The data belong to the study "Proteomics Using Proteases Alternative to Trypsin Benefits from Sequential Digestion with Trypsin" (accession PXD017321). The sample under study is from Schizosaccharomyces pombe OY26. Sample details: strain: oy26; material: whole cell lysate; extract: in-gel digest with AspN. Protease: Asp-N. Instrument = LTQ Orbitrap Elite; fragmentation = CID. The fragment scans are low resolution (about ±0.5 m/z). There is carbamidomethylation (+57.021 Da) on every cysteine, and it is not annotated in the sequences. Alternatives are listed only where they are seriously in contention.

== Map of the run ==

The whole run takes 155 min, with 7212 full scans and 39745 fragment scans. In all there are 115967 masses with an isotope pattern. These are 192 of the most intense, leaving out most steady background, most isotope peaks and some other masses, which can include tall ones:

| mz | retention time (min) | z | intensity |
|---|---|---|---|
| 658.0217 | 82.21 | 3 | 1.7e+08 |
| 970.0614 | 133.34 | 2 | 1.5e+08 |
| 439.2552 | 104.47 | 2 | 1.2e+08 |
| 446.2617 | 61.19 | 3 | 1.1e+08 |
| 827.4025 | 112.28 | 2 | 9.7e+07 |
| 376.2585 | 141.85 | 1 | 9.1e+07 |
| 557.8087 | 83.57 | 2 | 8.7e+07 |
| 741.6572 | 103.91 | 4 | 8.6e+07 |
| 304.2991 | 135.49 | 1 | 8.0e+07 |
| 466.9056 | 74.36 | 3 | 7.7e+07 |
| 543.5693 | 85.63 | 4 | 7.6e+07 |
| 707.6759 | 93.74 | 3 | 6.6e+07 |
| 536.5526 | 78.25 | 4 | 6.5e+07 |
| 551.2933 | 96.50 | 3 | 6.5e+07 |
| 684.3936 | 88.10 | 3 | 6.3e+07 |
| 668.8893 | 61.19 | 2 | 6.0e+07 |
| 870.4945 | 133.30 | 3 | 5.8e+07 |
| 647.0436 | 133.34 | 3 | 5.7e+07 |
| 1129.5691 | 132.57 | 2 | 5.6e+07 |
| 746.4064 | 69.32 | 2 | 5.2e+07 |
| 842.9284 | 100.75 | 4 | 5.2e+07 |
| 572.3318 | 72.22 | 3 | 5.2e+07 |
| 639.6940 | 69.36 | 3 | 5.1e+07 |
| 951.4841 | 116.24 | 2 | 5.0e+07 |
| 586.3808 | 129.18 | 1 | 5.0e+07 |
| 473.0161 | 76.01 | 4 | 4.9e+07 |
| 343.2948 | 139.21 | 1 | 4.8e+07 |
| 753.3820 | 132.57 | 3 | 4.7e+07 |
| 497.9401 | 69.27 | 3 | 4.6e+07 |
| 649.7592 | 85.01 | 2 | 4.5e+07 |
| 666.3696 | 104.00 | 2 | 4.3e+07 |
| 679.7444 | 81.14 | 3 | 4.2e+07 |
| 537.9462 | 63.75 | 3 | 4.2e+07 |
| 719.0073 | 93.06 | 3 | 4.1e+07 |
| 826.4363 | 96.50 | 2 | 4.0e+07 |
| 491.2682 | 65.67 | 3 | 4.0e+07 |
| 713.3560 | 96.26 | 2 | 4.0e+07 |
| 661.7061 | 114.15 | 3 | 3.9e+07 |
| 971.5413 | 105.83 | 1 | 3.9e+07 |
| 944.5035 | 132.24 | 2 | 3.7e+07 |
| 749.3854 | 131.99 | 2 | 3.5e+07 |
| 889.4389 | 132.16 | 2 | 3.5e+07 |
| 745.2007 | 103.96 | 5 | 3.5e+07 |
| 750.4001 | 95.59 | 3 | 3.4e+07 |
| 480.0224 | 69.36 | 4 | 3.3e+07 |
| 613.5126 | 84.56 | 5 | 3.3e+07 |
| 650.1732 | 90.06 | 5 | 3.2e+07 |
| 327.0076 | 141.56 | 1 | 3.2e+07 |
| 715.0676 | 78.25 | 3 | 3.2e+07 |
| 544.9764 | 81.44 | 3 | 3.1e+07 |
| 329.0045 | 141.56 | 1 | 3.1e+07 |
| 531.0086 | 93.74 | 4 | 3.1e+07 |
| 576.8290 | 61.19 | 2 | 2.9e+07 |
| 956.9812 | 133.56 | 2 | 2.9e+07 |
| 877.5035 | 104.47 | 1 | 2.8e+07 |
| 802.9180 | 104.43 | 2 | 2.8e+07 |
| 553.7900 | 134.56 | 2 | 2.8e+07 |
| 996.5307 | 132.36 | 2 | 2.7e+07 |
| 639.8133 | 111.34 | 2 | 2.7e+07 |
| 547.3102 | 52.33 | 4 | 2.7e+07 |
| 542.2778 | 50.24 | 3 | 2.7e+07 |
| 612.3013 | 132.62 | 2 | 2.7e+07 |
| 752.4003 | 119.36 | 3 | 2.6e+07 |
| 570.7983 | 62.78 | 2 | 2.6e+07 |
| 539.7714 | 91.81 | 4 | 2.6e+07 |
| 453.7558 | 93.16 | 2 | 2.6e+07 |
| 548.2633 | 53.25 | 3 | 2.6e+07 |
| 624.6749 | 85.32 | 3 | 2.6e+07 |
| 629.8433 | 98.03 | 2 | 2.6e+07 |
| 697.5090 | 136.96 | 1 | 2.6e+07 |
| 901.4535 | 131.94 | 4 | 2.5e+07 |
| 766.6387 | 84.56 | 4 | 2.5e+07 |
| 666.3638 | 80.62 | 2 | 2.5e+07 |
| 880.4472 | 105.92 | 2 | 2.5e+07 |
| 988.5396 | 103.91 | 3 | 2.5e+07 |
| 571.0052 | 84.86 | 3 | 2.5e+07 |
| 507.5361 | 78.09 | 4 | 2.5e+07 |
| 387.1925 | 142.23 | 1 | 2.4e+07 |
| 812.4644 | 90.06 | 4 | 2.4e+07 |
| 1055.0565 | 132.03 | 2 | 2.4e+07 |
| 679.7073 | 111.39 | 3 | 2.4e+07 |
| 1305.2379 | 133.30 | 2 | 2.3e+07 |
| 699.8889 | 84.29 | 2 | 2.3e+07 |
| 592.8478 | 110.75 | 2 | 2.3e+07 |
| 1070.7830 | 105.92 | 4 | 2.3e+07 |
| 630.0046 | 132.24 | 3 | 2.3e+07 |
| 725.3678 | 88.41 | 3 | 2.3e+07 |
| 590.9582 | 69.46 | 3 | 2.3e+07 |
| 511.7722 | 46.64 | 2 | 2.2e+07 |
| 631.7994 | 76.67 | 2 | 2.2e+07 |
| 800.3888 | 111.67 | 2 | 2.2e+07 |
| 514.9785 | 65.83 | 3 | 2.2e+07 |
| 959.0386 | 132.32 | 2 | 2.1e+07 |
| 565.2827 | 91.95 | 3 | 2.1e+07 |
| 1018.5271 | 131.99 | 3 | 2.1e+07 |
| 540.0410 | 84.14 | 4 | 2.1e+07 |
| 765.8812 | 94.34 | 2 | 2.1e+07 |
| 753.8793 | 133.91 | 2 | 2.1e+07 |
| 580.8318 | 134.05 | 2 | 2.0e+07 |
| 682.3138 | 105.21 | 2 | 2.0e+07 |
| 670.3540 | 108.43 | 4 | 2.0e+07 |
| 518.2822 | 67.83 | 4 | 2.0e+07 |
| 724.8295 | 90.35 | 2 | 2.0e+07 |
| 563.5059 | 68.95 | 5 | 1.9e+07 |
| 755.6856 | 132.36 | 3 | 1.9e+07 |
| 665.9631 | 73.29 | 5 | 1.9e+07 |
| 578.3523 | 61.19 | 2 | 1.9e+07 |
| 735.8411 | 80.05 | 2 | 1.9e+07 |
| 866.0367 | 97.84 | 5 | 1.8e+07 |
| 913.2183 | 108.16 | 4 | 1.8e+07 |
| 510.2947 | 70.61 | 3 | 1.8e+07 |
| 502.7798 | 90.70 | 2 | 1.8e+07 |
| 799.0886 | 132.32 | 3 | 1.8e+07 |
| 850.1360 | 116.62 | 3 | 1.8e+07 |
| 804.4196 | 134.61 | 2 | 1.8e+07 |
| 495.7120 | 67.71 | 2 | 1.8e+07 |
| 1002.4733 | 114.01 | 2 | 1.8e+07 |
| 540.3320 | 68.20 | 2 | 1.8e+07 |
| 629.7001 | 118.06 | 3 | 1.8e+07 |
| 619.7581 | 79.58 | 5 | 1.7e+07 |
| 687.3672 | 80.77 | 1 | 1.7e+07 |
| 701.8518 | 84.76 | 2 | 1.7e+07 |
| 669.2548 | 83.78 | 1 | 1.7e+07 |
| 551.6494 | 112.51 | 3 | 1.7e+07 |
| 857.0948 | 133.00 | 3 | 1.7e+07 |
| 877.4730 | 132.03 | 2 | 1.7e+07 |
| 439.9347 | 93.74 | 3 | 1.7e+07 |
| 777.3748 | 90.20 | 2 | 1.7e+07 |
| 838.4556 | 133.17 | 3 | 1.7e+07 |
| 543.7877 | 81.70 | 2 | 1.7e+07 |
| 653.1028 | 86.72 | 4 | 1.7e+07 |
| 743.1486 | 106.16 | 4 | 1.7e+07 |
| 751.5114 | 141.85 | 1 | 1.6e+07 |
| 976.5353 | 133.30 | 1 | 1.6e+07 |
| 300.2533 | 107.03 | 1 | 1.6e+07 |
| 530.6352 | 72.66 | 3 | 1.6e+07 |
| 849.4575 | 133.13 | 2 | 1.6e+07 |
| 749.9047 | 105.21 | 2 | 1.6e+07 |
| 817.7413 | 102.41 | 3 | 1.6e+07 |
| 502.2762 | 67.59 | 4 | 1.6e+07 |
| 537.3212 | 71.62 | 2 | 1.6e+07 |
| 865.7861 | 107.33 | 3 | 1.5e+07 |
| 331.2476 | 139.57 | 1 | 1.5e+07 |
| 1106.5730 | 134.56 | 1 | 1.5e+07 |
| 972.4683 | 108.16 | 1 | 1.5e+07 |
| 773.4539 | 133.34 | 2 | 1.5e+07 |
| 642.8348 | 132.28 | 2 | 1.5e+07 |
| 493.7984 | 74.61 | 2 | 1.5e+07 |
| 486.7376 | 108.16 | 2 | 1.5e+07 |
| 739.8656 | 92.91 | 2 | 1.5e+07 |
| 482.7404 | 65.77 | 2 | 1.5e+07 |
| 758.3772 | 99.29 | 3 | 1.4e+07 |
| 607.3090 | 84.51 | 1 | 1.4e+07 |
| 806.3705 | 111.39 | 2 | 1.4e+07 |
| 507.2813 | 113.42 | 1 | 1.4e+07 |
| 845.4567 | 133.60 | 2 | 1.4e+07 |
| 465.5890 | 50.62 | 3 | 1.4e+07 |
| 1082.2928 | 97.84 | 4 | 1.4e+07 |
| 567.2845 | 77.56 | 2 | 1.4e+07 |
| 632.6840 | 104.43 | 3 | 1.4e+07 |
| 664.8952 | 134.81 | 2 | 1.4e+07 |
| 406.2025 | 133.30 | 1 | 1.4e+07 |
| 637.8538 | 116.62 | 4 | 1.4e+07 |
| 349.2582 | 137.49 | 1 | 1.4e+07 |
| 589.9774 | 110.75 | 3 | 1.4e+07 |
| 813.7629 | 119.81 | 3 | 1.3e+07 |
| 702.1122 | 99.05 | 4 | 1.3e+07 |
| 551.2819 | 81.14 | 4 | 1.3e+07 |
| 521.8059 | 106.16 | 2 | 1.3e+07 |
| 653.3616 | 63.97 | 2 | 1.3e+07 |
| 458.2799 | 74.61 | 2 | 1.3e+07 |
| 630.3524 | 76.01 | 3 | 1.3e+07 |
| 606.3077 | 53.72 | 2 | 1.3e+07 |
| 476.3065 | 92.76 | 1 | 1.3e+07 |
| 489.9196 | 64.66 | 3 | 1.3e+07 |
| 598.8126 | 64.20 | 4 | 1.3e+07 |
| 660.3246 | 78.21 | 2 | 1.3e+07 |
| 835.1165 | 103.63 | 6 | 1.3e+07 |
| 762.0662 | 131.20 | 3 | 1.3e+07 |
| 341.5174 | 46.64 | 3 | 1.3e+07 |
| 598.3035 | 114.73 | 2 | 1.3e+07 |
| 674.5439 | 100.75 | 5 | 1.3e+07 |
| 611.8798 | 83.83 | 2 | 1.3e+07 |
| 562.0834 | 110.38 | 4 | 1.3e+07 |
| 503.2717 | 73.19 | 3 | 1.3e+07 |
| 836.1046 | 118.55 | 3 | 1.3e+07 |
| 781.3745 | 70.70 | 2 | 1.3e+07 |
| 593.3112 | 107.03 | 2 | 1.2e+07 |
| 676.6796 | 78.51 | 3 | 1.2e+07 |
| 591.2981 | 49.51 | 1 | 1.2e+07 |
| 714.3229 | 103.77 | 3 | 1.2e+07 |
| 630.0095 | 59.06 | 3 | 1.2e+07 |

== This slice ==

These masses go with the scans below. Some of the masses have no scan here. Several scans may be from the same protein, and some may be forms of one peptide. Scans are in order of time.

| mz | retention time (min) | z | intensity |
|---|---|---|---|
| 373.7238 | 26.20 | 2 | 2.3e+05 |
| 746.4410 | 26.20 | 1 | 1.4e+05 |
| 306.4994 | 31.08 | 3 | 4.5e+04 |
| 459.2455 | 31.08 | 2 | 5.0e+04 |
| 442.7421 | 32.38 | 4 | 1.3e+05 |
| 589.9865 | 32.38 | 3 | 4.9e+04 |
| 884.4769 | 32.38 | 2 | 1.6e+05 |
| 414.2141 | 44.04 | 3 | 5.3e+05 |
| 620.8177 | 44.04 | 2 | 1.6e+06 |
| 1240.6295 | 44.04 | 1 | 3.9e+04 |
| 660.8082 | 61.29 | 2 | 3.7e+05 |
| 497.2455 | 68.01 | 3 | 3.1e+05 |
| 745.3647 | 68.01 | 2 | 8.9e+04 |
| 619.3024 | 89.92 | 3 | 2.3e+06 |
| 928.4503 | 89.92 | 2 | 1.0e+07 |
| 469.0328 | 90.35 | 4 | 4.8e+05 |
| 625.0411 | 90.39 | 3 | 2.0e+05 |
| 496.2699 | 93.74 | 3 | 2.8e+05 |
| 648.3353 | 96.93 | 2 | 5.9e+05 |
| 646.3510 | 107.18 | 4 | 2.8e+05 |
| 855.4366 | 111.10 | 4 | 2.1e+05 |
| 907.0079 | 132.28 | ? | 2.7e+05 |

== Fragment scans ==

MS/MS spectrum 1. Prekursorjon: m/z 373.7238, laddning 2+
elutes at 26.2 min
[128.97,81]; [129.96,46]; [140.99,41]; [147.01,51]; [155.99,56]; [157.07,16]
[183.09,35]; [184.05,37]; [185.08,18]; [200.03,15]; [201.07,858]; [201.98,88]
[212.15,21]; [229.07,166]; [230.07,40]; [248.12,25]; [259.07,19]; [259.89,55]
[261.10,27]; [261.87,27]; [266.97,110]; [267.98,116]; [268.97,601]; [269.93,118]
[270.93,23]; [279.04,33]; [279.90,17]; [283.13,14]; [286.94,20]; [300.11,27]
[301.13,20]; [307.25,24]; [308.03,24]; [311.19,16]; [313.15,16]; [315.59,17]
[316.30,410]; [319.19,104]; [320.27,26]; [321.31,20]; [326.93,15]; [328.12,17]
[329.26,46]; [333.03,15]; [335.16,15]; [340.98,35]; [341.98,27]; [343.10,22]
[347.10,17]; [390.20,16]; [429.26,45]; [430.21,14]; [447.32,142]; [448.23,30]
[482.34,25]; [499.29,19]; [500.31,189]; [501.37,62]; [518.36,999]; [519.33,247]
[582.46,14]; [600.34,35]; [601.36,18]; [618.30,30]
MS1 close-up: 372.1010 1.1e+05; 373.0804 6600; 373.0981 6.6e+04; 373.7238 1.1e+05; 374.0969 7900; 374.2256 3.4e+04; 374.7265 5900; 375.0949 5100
Annotation: y1 147.01 | a2 201.07 | b2 229.07 | y2 248.12 | b3 300.11 | y6 2+ 316.30 | y3 319.19 | y4-H2O 429.26 | y4-H2O isotope 430.21 | y4 447.32 | y4 isotope 448.23 | b5-NH3 482.34 | y5-H2O 500.31 | y5 518.36 | y5 isotope 519.33 | b6 600.34 | b6 isotope 601.36
Candidate: DIAKATK [high, 98%]
Protein: Large ribosomal subunit protein uL11A (rpl1201, P0CT83)

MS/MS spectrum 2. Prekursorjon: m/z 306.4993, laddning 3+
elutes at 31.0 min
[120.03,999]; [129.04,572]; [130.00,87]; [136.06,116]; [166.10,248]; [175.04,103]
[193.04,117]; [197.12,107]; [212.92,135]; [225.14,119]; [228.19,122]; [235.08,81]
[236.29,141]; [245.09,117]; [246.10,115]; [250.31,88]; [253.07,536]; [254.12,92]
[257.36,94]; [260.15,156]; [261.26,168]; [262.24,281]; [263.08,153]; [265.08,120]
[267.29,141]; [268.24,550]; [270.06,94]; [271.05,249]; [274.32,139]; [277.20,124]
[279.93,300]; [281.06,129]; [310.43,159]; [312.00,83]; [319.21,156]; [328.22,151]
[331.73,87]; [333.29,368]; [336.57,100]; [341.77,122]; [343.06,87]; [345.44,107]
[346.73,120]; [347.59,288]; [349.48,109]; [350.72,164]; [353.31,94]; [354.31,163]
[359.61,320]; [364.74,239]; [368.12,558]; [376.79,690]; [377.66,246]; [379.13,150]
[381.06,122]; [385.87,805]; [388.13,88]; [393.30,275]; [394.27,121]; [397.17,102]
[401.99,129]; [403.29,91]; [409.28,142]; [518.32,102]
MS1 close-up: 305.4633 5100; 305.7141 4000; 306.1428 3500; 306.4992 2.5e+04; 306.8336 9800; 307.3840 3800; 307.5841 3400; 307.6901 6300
Annotation: immonium F 120.03 | y1 166.10 | a2 225.14 | b2 253.07 | y4 2+ 261.26 | y7 3+ 268.24 | y6 2+ 333.29 | b7 2+ 376.79 | y3 393.30 | b4 397.17 | y7 2+ 401.99
Candidate: DHSGKVKF [high, 99%]
Protein: Uncharacterized dipeptidase C3A11.10c (SPAC3A11.10c, O14124)

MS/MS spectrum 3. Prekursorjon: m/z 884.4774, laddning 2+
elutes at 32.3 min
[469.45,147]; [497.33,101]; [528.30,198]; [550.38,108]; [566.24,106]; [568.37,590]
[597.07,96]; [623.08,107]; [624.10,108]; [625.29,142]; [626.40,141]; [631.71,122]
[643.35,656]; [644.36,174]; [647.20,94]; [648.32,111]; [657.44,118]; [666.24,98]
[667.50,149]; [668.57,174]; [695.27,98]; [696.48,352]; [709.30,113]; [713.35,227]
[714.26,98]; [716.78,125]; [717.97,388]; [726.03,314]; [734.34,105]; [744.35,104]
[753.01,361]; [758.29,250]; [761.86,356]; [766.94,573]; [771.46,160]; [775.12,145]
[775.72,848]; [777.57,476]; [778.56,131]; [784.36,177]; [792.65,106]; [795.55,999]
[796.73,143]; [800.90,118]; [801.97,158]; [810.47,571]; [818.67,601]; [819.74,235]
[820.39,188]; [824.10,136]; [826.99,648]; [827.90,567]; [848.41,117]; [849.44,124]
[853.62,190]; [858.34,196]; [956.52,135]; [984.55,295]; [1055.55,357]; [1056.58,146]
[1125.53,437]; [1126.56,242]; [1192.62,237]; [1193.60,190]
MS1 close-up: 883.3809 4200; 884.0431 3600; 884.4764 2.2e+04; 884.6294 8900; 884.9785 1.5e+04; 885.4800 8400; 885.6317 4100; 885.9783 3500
Annotation: b4 528.30 | b5-H2O 625.29 | b5 643.35 | b5 isotope 644.36 | y7 713.35 | y7 isotope 714.26 | b13 2+ 726.03 | b6 771.46 | y8 784.36 | y15 2+ 826.99 | b8 984.55 | b9 1055.55 | b9 isotope 1056.58 | y11 1125.53 | y11 isotope 1126.56 | b10 1192.62 | b10 isotope 1193.60
Candidate: DRKKDKNVAHSGNVSL [high, 99%]
Protein: Large ribosomal subunit protein uL11A (rpl1201, P0CT83)

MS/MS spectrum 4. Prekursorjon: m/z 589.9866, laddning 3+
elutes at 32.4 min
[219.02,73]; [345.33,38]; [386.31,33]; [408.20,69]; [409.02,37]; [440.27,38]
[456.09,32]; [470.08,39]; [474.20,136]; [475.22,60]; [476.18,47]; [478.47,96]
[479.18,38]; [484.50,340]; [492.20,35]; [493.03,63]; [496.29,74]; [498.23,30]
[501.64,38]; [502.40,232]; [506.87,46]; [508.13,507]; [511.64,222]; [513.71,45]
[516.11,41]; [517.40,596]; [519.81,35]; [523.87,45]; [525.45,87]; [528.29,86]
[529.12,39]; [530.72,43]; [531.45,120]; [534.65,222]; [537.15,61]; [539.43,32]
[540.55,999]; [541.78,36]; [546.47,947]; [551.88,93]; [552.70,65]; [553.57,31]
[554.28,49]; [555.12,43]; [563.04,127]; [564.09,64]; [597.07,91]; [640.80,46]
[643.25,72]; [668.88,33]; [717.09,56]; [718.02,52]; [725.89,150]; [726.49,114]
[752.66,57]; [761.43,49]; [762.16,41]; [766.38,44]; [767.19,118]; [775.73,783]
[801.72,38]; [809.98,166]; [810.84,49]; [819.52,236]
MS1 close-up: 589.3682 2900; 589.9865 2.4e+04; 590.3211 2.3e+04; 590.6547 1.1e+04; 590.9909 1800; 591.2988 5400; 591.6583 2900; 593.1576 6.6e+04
Annotation: y2 219.02 | b13 3+ 484.50 | b14 3+ 517.40 | b4 or b9 2+ 528.29 | b15 3+ 546.47 | y15 3+ 551.88 | y11 2+ 563.04 | b10 2+ 597.07 | b5 643.25 | b13 2+ 725.89 | b14 2+ 775.73 | b15-H2O 2+ 809.98
Candidate: DRKKDKNVAHSGNVSL [high, 99%]
Protein: Large ribosomal subunit protein uL11A (rpl1201, P0CT83)

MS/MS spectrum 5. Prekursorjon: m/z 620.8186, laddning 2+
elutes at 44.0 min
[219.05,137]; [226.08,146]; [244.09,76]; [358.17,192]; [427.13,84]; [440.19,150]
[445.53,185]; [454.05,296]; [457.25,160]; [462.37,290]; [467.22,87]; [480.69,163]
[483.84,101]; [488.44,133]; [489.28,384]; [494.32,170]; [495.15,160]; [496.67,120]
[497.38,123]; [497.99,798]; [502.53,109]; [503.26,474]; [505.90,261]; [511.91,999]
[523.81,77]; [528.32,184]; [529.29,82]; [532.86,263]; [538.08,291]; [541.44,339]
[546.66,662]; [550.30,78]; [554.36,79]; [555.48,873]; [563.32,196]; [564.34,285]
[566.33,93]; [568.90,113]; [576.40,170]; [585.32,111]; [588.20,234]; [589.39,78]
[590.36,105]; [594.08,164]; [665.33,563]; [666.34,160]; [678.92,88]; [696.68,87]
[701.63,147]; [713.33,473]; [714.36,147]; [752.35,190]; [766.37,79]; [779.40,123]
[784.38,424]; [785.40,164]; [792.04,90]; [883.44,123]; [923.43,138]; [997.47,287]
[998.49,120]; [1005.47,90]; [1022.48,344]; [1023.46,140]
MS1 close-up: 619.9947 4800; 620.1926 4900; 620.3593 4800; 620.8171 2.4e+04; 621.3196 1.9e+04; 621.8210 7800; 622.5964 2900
Relative to scan 4, the neutral mass is about 527.32 Da lighter. Shared peaks include scan 4's y2 and y11 2+. Moved by the same mass, divided by the ion's charge: that scan's b14 2+ to 511.91 (b10 2+ here).
Annotation: y2 219.05 | b2-H2O 226.08 | b2 244.09 | b3 358.17 | b4-NH3 440.19 | b4 457.25 | y5 489.28 | b10 2+ 511.91 | b5 528.32 | b5 isotope 529.29 | y11-H2O 2+ 554.36 | b11 2+ 555.48 | y11 2+ 563.32 | y6 576.40 | b6 665.33 | b6 isotope 666.34 | y7 713.33 | y7 isotope 714.36 | b7 752.35 | y8-H2O 766.37 | y8 784.38 | y8 isotope 785.40 | y9 883.44 | b9 923.43 | y10 997.47 | y10 isotope 998.49 | b10-NH3 1005.47 | b10 1022.48 | b10 isotope 1023.46
Candidate: DKNVAHSGNVSL [high, 99%]
Protein: Large ribosomal subunit protein uL11A (rpl1201, P0CT83)

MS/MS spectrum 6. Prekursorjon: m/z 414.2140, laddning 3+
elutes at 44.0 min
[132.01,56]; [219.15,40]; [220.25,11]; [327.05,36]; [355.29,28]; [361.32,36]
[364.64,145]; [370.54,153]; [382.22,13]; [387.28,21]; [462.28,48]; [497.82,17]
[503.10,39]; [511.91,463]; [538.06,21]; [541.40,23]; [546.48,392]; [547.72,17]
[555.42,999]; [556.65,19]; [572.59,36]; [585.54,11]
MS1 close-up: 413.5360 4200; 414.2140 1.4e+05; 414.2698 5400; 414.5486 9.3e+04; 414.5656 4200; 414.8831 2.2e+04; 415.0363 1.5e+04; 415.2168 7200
Same neutral mass as scan 5, at another charge and at about the same time. Shared peaks include that scan's b10 2+, b11 2+ and y2.
Annotation: y1 132.01 | y2 219.15 | b11-H2O 3+ 364.64 | b11 3+ or y11-NH3 3+ 370.54 | b9 2+ 462.28 | b10 2+ 511.91 | b11-H2O 2+ 546.48 | b11 2+ 555.42
Candidate: DKNVAHSGNVSL [fairly high, 90%]
Protein: Large ribosomal subunit protein uL11A (rpl1201, P0CT83)

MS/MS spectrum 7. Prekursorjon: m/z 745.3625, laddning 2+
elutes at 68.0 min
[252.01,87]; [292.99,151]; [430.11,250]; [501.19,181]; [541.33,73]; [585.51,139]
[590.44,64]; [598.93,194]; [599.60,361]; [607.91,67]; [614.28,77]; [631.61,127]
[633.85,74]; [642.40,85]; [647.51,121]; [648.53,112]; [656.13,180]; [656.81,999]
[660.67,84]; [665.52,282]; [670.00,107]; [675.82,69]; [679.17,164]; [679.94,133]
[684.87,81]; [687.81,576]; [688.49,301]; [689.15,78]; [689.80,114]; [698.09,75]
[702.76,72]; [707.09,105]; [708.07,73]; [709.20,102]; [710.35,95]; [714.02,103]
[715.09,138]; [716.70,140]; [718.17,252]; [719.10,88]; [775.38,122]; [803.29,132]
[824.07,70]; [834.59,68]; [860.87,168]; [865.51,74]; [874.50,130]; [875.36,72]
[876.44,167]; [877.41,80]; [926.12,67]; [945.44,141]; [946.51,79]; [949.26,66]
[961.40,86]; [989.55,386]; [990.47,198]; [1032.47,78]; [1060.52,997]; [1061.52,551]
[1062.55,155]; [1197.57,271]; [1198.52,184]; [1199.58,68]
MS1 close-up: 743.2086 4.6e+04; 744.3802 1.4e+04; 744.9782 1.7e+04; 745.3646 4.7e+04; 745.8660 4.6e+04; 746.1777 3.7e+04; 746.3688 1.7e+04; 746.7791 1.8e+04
Annotation: y2 292.99 | y3 430.11 | y4 501.19 | b5 541.33 | b11 2+ 599.60 | y5 614.28 | b12 2+ 656.81 | y12 2+ 687.81 | b7 775.38 | b8 876.44 | b8 isotope 877.41 | y8 949.26 | b9 989.55 | b9 isotope 990.47 | a10 1032.47 | b10 1060.52 | b10 isotope 1061.52 | b11 1197.57 | b11 isotope 1198.52
Candidate: DLGVRYATLAHNC [high, 99%]
Protein: Uncharacterized dipeptidase C3A11.10c (SPAC3A11.10c, O14124)

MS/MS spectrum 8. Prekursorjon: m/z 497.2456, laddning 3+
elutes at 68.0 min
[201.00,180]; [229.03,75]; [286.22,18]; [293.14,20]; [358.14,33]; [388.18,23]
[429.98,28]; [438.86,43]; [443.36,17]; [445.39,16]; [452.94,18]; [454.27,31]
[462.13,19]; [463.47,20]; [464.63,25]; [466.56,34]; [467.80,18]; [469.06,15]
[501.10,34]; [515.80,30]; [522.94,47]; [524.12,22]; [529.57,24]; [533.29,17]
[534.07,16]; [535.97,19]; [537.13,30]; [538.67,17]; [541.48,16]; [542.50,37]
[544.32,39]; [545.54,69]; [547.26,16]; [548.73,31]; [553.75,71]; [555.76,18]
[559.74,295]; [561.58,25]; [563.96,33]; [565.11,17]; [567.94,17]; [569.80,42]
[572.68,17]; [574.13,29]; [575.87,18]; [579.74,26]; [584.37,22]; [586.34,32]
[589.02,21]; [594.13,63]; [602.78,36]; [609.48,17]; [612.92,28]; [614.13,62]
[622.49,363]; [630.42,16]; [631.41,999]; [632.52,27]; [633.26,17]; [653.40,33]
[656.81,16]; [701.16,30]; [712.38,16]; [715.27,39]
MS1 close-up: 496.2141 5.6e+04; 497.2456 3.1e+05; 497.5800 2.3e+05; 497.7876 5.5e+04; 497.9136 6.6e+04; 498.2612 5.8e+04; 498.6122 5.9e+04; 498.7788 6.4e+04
The same neutral mass as scan 7, in a different charge state and at about the same time. The peaks in common include that scan's y2, y4 and y5.
Annotation: a2 201.00 | b2 229.03 | y2 293.14 | y6 2+ 358.14 | y4 501.10 | y10 2+ 602.78 | y5 614.13 | y11-H2O 2+ 622.49 | y11 2+ 631.41 | y6 715.27
Candidate: DLGVRYATLAHNC [high, 99%]
Protein: Uncharacterized dipeptidase C3A11.10c (SPAC3A11.10c, O14124)

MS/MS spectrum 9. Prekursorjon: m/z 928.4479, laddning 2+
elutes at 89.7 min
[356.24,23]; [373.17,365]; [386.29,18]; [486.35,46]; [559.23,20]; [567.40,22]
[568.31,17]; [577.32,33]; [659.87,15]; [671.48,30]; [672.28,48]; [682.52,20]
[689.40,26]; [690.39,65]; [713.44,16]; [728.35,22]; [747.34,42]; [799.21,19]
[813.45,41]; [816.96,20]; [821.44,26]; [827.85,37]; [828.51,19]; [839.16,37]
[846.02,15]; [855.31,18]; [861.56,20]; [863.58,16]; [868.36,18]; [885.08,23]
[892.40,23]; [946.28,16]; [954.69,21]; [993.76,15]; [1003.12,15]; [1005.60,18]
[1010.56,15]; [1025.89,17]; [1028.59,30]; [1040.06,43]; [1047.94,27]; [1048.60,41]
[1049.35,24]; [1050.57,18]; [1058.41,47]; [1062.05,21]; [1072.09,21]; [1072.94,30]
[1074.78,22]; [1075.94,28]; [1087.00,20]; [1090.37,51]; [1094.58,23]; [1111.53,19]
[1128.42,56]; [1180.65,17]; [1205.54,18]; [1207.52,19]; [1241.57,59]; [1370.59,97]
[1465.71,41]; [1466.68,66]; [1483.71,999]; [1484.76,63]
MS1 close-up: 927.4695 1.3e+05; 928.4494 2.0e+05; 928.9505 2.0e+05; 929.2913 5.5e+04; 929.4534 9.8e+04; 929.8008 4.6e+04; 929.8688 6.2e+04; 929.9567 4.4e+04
Annotation: y3 373.17 | y4 486.35 | y6 728.35 | y14 2+ 821.44 | y9 1028.59 | b10 1128.42 | b11 1241.57 | b12 1370.59 | b13-H2O 1465.71 | b13-NH3 1466.68 | b13 1483.71 | b13 isotope 1484.76
Candidate: DVQKEIDNGEIEIPQE [high, 99%]
Protein: Large ribosomal subunit protein uL11A (rpl1201, P0CT83)

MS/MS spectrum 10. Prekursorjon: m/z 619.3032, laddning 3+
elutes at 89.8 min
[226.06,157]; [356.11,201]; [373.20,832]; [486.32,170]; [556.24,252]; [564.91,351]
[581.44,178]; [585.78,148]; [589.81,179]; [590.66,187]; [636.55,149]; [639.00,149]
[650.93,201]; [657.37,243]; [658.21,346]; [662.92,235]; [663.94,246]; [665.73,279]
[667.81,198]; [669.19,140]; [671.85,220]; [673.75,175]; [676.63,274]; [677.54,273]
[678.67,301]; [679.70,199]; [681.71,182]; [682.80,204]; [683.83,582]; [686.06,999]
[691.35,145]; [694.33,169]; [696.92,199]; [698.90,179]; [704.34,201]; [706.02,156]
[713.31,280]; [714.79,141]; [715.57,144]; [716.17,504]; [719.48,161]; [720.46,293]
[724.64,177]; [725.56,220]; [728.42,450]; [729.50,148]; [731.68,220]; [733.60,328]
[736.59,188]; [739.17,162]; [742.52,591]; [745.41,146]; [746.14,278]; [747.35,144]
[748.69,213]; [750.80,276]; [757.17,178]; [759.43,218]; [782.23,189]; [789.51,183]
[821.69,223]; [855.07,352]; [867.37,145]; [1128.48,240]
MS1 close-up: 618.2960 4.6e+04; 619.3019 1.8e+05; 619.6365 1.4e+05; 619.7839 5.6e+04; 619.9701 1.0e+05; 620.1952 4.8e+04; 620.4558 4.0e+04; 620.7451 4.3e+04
The same neutral mass as scan 9, at another charge and at about the same time. The peaks in common include scan 9's b10, y3, y4, y6 and y14 2+.
Annotation: y3-NH3 356.11 | y3 373.20 | y4 486.32 | b10 2+ 564.91 | b12 2+ 686.06 | b6 713.31 | y6 728.42 | y6 isotope 729.50 | b13-H2O 2+ 733.60 | b13 2+ 742.52 | y14 2+ 821.69 | b15 2+ 855.07 | b10 1128.48
Candidate: DVQKEIDNGEIEIPQE [fairly high, 90%]
Protein: Large ribosomal subunit protein uL11A (rpl1201, P0CT83)

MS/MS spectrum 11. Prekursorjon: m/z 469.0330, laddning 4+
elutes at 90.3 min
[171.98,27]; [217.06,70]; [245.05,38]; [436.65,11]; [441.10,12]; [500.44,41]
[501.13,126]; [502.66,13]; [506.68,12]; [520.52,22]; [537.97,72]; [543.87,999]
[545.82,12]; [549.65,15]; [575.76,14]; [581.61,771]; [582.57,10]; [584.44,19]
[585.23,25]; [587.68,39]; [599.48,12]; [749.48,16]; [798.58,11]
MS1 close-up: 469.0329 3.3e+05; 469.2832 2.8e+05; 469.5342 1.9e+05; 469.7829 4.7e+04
Annotation: a2 217.06 | y4 or b13 3+ 501.13 | y14 3+ or b14 3+ 543.87 | y15 3+ or b15 3+ 581.61
Candidate: MLEARFQQAALLKKLL [fairly high, 90%]
Protein: Proliferating cell nuclear antigen (pcn1, Q03392)

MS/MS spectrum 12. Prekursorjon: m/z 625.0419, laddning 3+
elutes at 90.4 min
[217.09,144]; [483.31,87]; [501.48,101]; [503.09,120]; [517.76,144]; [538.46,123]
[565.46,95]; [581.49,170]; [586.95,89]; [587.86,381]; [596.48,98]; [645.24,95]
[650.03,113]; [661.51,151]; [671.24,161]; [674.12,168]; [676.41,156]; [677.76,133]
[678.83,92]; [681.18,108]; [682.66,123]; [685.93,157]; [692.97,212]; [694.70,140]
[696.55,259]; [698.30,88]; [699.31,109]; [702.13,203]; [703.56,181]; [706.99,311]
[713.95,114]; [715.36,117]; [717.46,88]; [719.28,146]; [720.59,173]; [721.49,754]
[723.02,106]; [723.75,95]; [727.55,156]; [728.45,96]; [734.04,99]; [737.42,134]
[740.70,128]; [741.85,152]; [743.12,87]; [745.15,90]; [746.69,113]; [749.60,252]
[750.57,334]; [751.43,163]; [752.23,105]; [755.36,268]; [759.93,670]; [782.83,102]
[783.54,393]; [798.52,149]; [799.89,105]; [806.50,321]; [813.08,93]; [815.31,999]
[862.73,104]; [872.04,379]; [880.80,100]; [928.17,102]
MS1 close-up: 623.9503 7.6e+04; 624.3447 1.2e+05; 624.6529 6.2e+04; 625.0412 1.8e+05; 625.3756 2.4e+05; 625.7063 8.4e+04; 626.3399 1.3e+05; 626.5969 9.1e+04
Annotation: a2 217.09 | y4 501.48 | b8 2+ 503.09 | b9 2+ 538.46 | y5-H2O 596.48 | y6 727.55 | y6 isotope 728.45 | y13 2+ 750.57 | y7 798.52 | y14 2+ or b14 2+ 815.31
Candidate: MLEARFQQAALLKKLL [fairly high, 90%]
Protein: Proliferating cell nuclear antigen (pcn1, Q03392)

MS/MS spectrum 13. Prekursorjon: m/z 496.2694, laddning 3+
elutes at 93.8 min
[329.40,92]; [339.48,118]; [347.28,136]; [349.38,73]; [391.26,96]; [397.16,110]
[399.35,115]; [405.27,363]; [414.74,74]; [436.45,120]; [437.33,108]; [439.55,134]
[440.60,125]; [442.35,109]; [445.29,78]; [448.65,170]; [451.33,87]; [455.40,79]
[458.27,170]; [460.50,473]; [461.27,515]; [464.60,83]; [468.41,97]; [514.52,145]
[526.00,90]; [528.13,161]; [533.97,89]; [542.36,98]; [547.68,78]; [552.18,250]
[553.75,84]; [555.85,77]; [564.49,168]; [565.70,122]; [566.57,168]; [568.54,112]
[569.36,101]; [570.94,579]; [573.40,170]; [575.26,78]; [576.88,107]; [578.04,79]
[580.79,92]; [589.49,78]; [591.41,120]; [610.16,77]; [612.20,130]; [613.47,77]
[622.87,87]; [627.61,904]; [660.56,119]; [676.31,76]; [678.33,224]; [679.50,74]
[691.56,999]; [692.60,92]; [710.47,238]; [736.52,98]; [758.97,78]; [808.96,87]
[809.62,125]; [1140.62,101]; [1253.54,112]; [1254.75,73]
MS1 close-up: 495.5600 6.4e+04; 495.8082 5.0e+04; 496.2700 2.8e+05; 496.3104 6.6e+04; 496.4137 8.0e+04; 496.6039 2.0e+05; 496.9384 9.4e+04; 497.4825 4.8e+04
Annotation: y3 347.28 | b8 2+ 405.27 | y4-H2O 442.35 | y13 3+ 458.27 | y4 460.50 | b13 3+ 461.27 | b10 2+ 514.52 | b11 2+ 570.94 | y5-H2O 573.40 | y5 591.41 | b12 2+ 627.61 | y6 678.33 | y6 isotope 679.50 | b13 2+ 691.56 | b7 710.47 | b8 809.62 | b11 1140.62 | b12 1253.54
Candidate: DSSHVALVSMLIKS [high, 99%]
Protein: Proliferating cell nuclear antigen (pcn1, Q03392)

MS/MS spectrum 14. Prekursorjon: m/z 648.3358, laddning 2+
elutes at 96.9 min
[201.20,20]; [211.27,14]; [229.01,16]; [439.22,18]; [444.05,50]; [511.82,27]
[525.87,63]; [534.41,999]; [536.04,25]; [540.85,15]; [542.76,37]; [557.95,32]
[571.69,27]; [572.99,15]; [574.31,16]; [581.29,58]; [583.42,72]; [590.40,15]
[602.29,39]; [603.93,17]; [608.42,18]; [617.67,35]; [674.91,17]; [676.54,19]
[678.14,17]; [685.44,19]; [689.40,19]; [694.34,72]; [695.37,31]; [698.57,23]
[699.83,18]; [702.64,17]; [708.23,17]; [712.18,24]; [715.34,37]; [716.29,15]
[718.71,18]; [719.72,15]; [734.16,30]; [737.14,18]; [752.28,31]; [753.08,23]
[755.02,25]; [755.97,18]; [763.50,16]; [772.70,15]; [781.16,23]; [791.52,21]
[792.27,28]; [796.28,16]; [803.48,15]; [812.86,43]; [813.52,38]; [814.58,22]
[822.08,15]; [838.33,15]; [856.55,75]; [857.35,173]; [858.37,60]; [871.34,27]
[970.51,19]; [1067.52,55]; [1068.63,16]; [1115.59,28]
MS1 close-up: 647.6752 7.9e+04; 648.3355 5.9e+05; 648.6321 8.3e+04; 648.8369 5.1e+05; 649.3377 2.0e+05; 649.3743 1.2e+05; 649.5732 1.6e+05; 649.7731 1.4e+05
Annotation: a2 201.20 | y8 2+ 534.41 | y4 581.29 | b5 602.29 | y5 694.34 | y5 isotope 695.37 | b6 715.34 | b6 isotope 716.29 | y6 857.35 | y6 isotope 858.37 | b7 871.34 | y8 1067.52 | y8 isotope 1068.63
Candidate: DLPIYLRENY [high, 99%]
Protein: Uncharacterized dipeptidase C3A11.10c (SPAC3A11.10c, O14124)

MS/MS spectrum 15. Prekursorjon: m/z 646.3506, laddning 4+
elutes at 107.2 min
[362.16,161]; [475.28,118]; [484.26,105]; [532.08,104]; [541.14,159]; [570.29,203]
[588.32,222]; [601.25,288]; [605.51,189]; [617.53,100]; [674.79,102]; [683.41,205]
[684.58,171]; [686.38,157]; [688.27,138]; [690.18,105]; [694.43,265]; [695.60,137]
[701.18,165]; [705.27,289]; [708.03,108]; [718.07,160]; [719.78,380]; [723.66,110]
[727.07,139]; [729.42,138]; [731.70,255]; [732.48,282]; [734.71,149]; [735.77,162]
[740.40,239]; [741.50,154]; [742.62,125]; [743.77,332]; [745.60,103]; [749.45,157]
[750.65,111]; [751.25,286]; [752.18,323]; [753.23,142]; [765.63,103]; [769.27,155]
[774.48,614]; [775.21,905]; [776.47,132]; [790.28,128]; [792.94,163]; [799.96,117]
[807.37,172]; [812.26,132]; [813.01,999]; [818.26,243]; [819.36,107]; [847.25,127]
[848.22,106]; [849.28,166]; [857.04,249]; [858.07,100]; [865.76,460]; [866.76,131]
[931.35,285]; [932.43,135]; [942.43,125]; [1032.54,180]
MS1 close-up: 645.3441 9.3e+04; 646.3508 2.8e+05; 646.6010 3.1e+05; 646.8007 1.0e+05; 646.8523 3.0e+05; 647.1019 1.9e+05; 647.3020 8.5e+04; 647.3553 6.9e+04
Annotation: b5 570.29 | b6 683.41 | b13 2+ 690.18 | b7 740.40 | y13 2+ 752.18 | b21 3+ 774.48 | b16 2+ 847.25 | y15 2+ 865.76
Candidate: DRNIALGINLNALSKVLRCAQNE [high, 99%]
Protein: Proliferating cell nuclear antigen (pcn1, Q03392)

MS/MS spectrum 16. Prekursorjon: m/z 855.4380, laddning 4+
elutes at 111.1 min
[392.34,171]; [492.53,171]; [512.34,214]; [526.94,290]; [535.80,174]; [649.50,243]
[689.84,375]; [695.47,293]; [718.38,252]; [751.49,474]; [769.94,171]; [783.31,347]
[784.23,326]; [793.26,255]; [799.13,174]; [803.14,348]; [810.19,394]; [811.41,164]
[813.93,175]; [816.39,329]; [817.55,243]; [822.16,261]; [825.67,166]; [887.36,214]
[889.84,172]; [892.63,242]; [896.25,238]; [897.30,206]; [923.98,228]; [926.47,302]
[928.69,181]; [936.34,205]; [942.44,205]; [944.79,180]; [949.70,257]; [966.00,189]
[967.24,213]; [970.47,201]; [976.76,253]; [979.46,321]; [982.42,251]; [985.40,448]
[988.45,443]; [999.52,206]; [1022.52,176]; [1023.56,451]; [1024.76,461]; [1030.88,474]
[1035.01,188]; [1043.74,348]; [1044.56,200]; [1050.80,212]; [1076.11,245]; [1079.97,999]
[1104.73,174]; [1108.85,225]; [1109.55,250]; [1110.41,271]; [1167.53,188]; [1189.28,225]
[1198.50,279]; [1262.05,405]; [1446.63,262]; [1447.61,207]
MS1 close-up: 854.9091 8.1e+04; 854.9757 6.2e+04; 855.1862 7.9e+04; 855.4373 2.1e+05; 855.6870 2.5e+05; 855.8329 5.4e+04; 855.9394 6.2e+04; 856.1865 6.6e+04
Annotation: b6 2+ 392.34 | b8 2+ 492.53 | y8 2+ 512.34 | b9 2+ 535.80 | b18 3+ 689.84 | b12 2+ 695.47 | b6 783.31 | b22 3+ 799.13 | b14 2+ 816.39 | b7 896.25 | y7 926.47 | y8 1023.56 | b28 3+ 1030.88 | y19 2+ 1043.74 | y20 2+ 1109.55 | y9 1110.41 | y10 1167.53 | b22-H2O 2+ 1189.28 | b22 2+ 1198.50 | y23 2+ 1262.05
Candidate: DFLRNHISSMMGIEGLHQIAGSPSILRQFY with an M+1 precursor [high, 98%]
Protein: Uncharacterized dipeptidase C3A11.10c (SPAC3A11.10c, O14124)

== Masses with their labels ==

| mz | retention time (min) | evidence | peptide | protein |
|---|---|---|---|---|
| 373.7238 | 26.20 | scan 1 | DIAKATK | rpl1201 |
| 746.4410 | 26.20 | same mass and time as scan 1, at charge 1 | DIAKATK | rpl1201 |
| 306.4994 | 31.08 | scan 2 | DHSGKVKF | SPAC3A11.10c |
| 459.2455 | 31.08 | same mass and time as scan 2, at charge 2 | DHSGKVKF | SPAC3A11.10c |
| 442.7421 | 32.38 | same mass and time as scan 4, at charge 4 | DRKKDKNVAHSGNVSL | rpl1201 |
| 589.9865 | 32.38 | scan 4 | DRKKDKNVAHSGNVSL | rpl1201 |
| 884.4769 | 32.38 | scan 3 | DRKKDKNVAHSGNVSL | rpl1201 |
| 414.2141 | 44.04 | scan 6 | DKNVAHSGNVSL | rpl1201 |
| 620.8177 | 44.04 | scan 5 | DKNVAHSGNVSL | rpl1201 |
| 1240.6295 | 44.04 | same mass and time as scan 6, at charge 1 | DKNVAHSGNVSL | rpl1201 |
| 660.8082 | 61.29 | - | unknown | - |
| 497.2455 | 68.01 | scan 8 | DLGVRYATLAHNC | SPAC3A11.10c |
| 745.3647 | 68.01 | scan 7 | DLGVRYATLAHNC | SPAC3A11.10c |
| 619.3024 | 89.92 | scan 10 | DVQKEIDNGEIEIPQE | rpl1201 |
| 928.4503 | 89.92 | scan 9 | DVQKEIDNGEIEIPQE | rpl1201 |
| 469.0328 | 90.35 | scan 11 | MLEARFQQAALLKKLL | pcn1 |
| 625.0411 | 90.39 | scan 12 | MLEARFQQAALLKKLL | pcn1 |
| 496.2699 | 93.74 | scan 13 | DSSHVALVSMLIKS | pcn1 |
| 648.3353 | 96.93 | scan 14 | DLPIYLRENY | SPAC3A11.10c |
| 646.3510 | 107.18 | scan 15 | DRNIALGINLNALSKVLRCAQNE | pcn1 |
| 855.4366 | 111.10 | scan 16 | DFLRNHISSMMGIEGLHQIAGSPSILRQFY with an M+1 precursor | SPAC3A11.10c |
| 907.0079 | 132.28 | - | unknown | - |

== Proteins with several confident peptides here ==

- Scans 1, 3, 4, 5, 6, 9 and 10: 4 peptides of Large ribosomal subunit protein uL11A (rpl1201, P0CT83). These scans cover residues 45-51, 91-106 and 150-165 of its 165 residues.
- Scans 2, 7, 8, 14 and 16: 4 peptides of Uncharacterized dipeptidase C3A11.10c (SPAC3A11.10c, O14124). These scans cover residues 69-78 and 160-210 of its 409 residues.
- Scans 11, 12, 13 and 15: 3 peptides of Proliferating cell nuclear antigen (pcn1, Q03392). These scans cover residues 1-16, 41-54 and 63-85 of its 260 residues.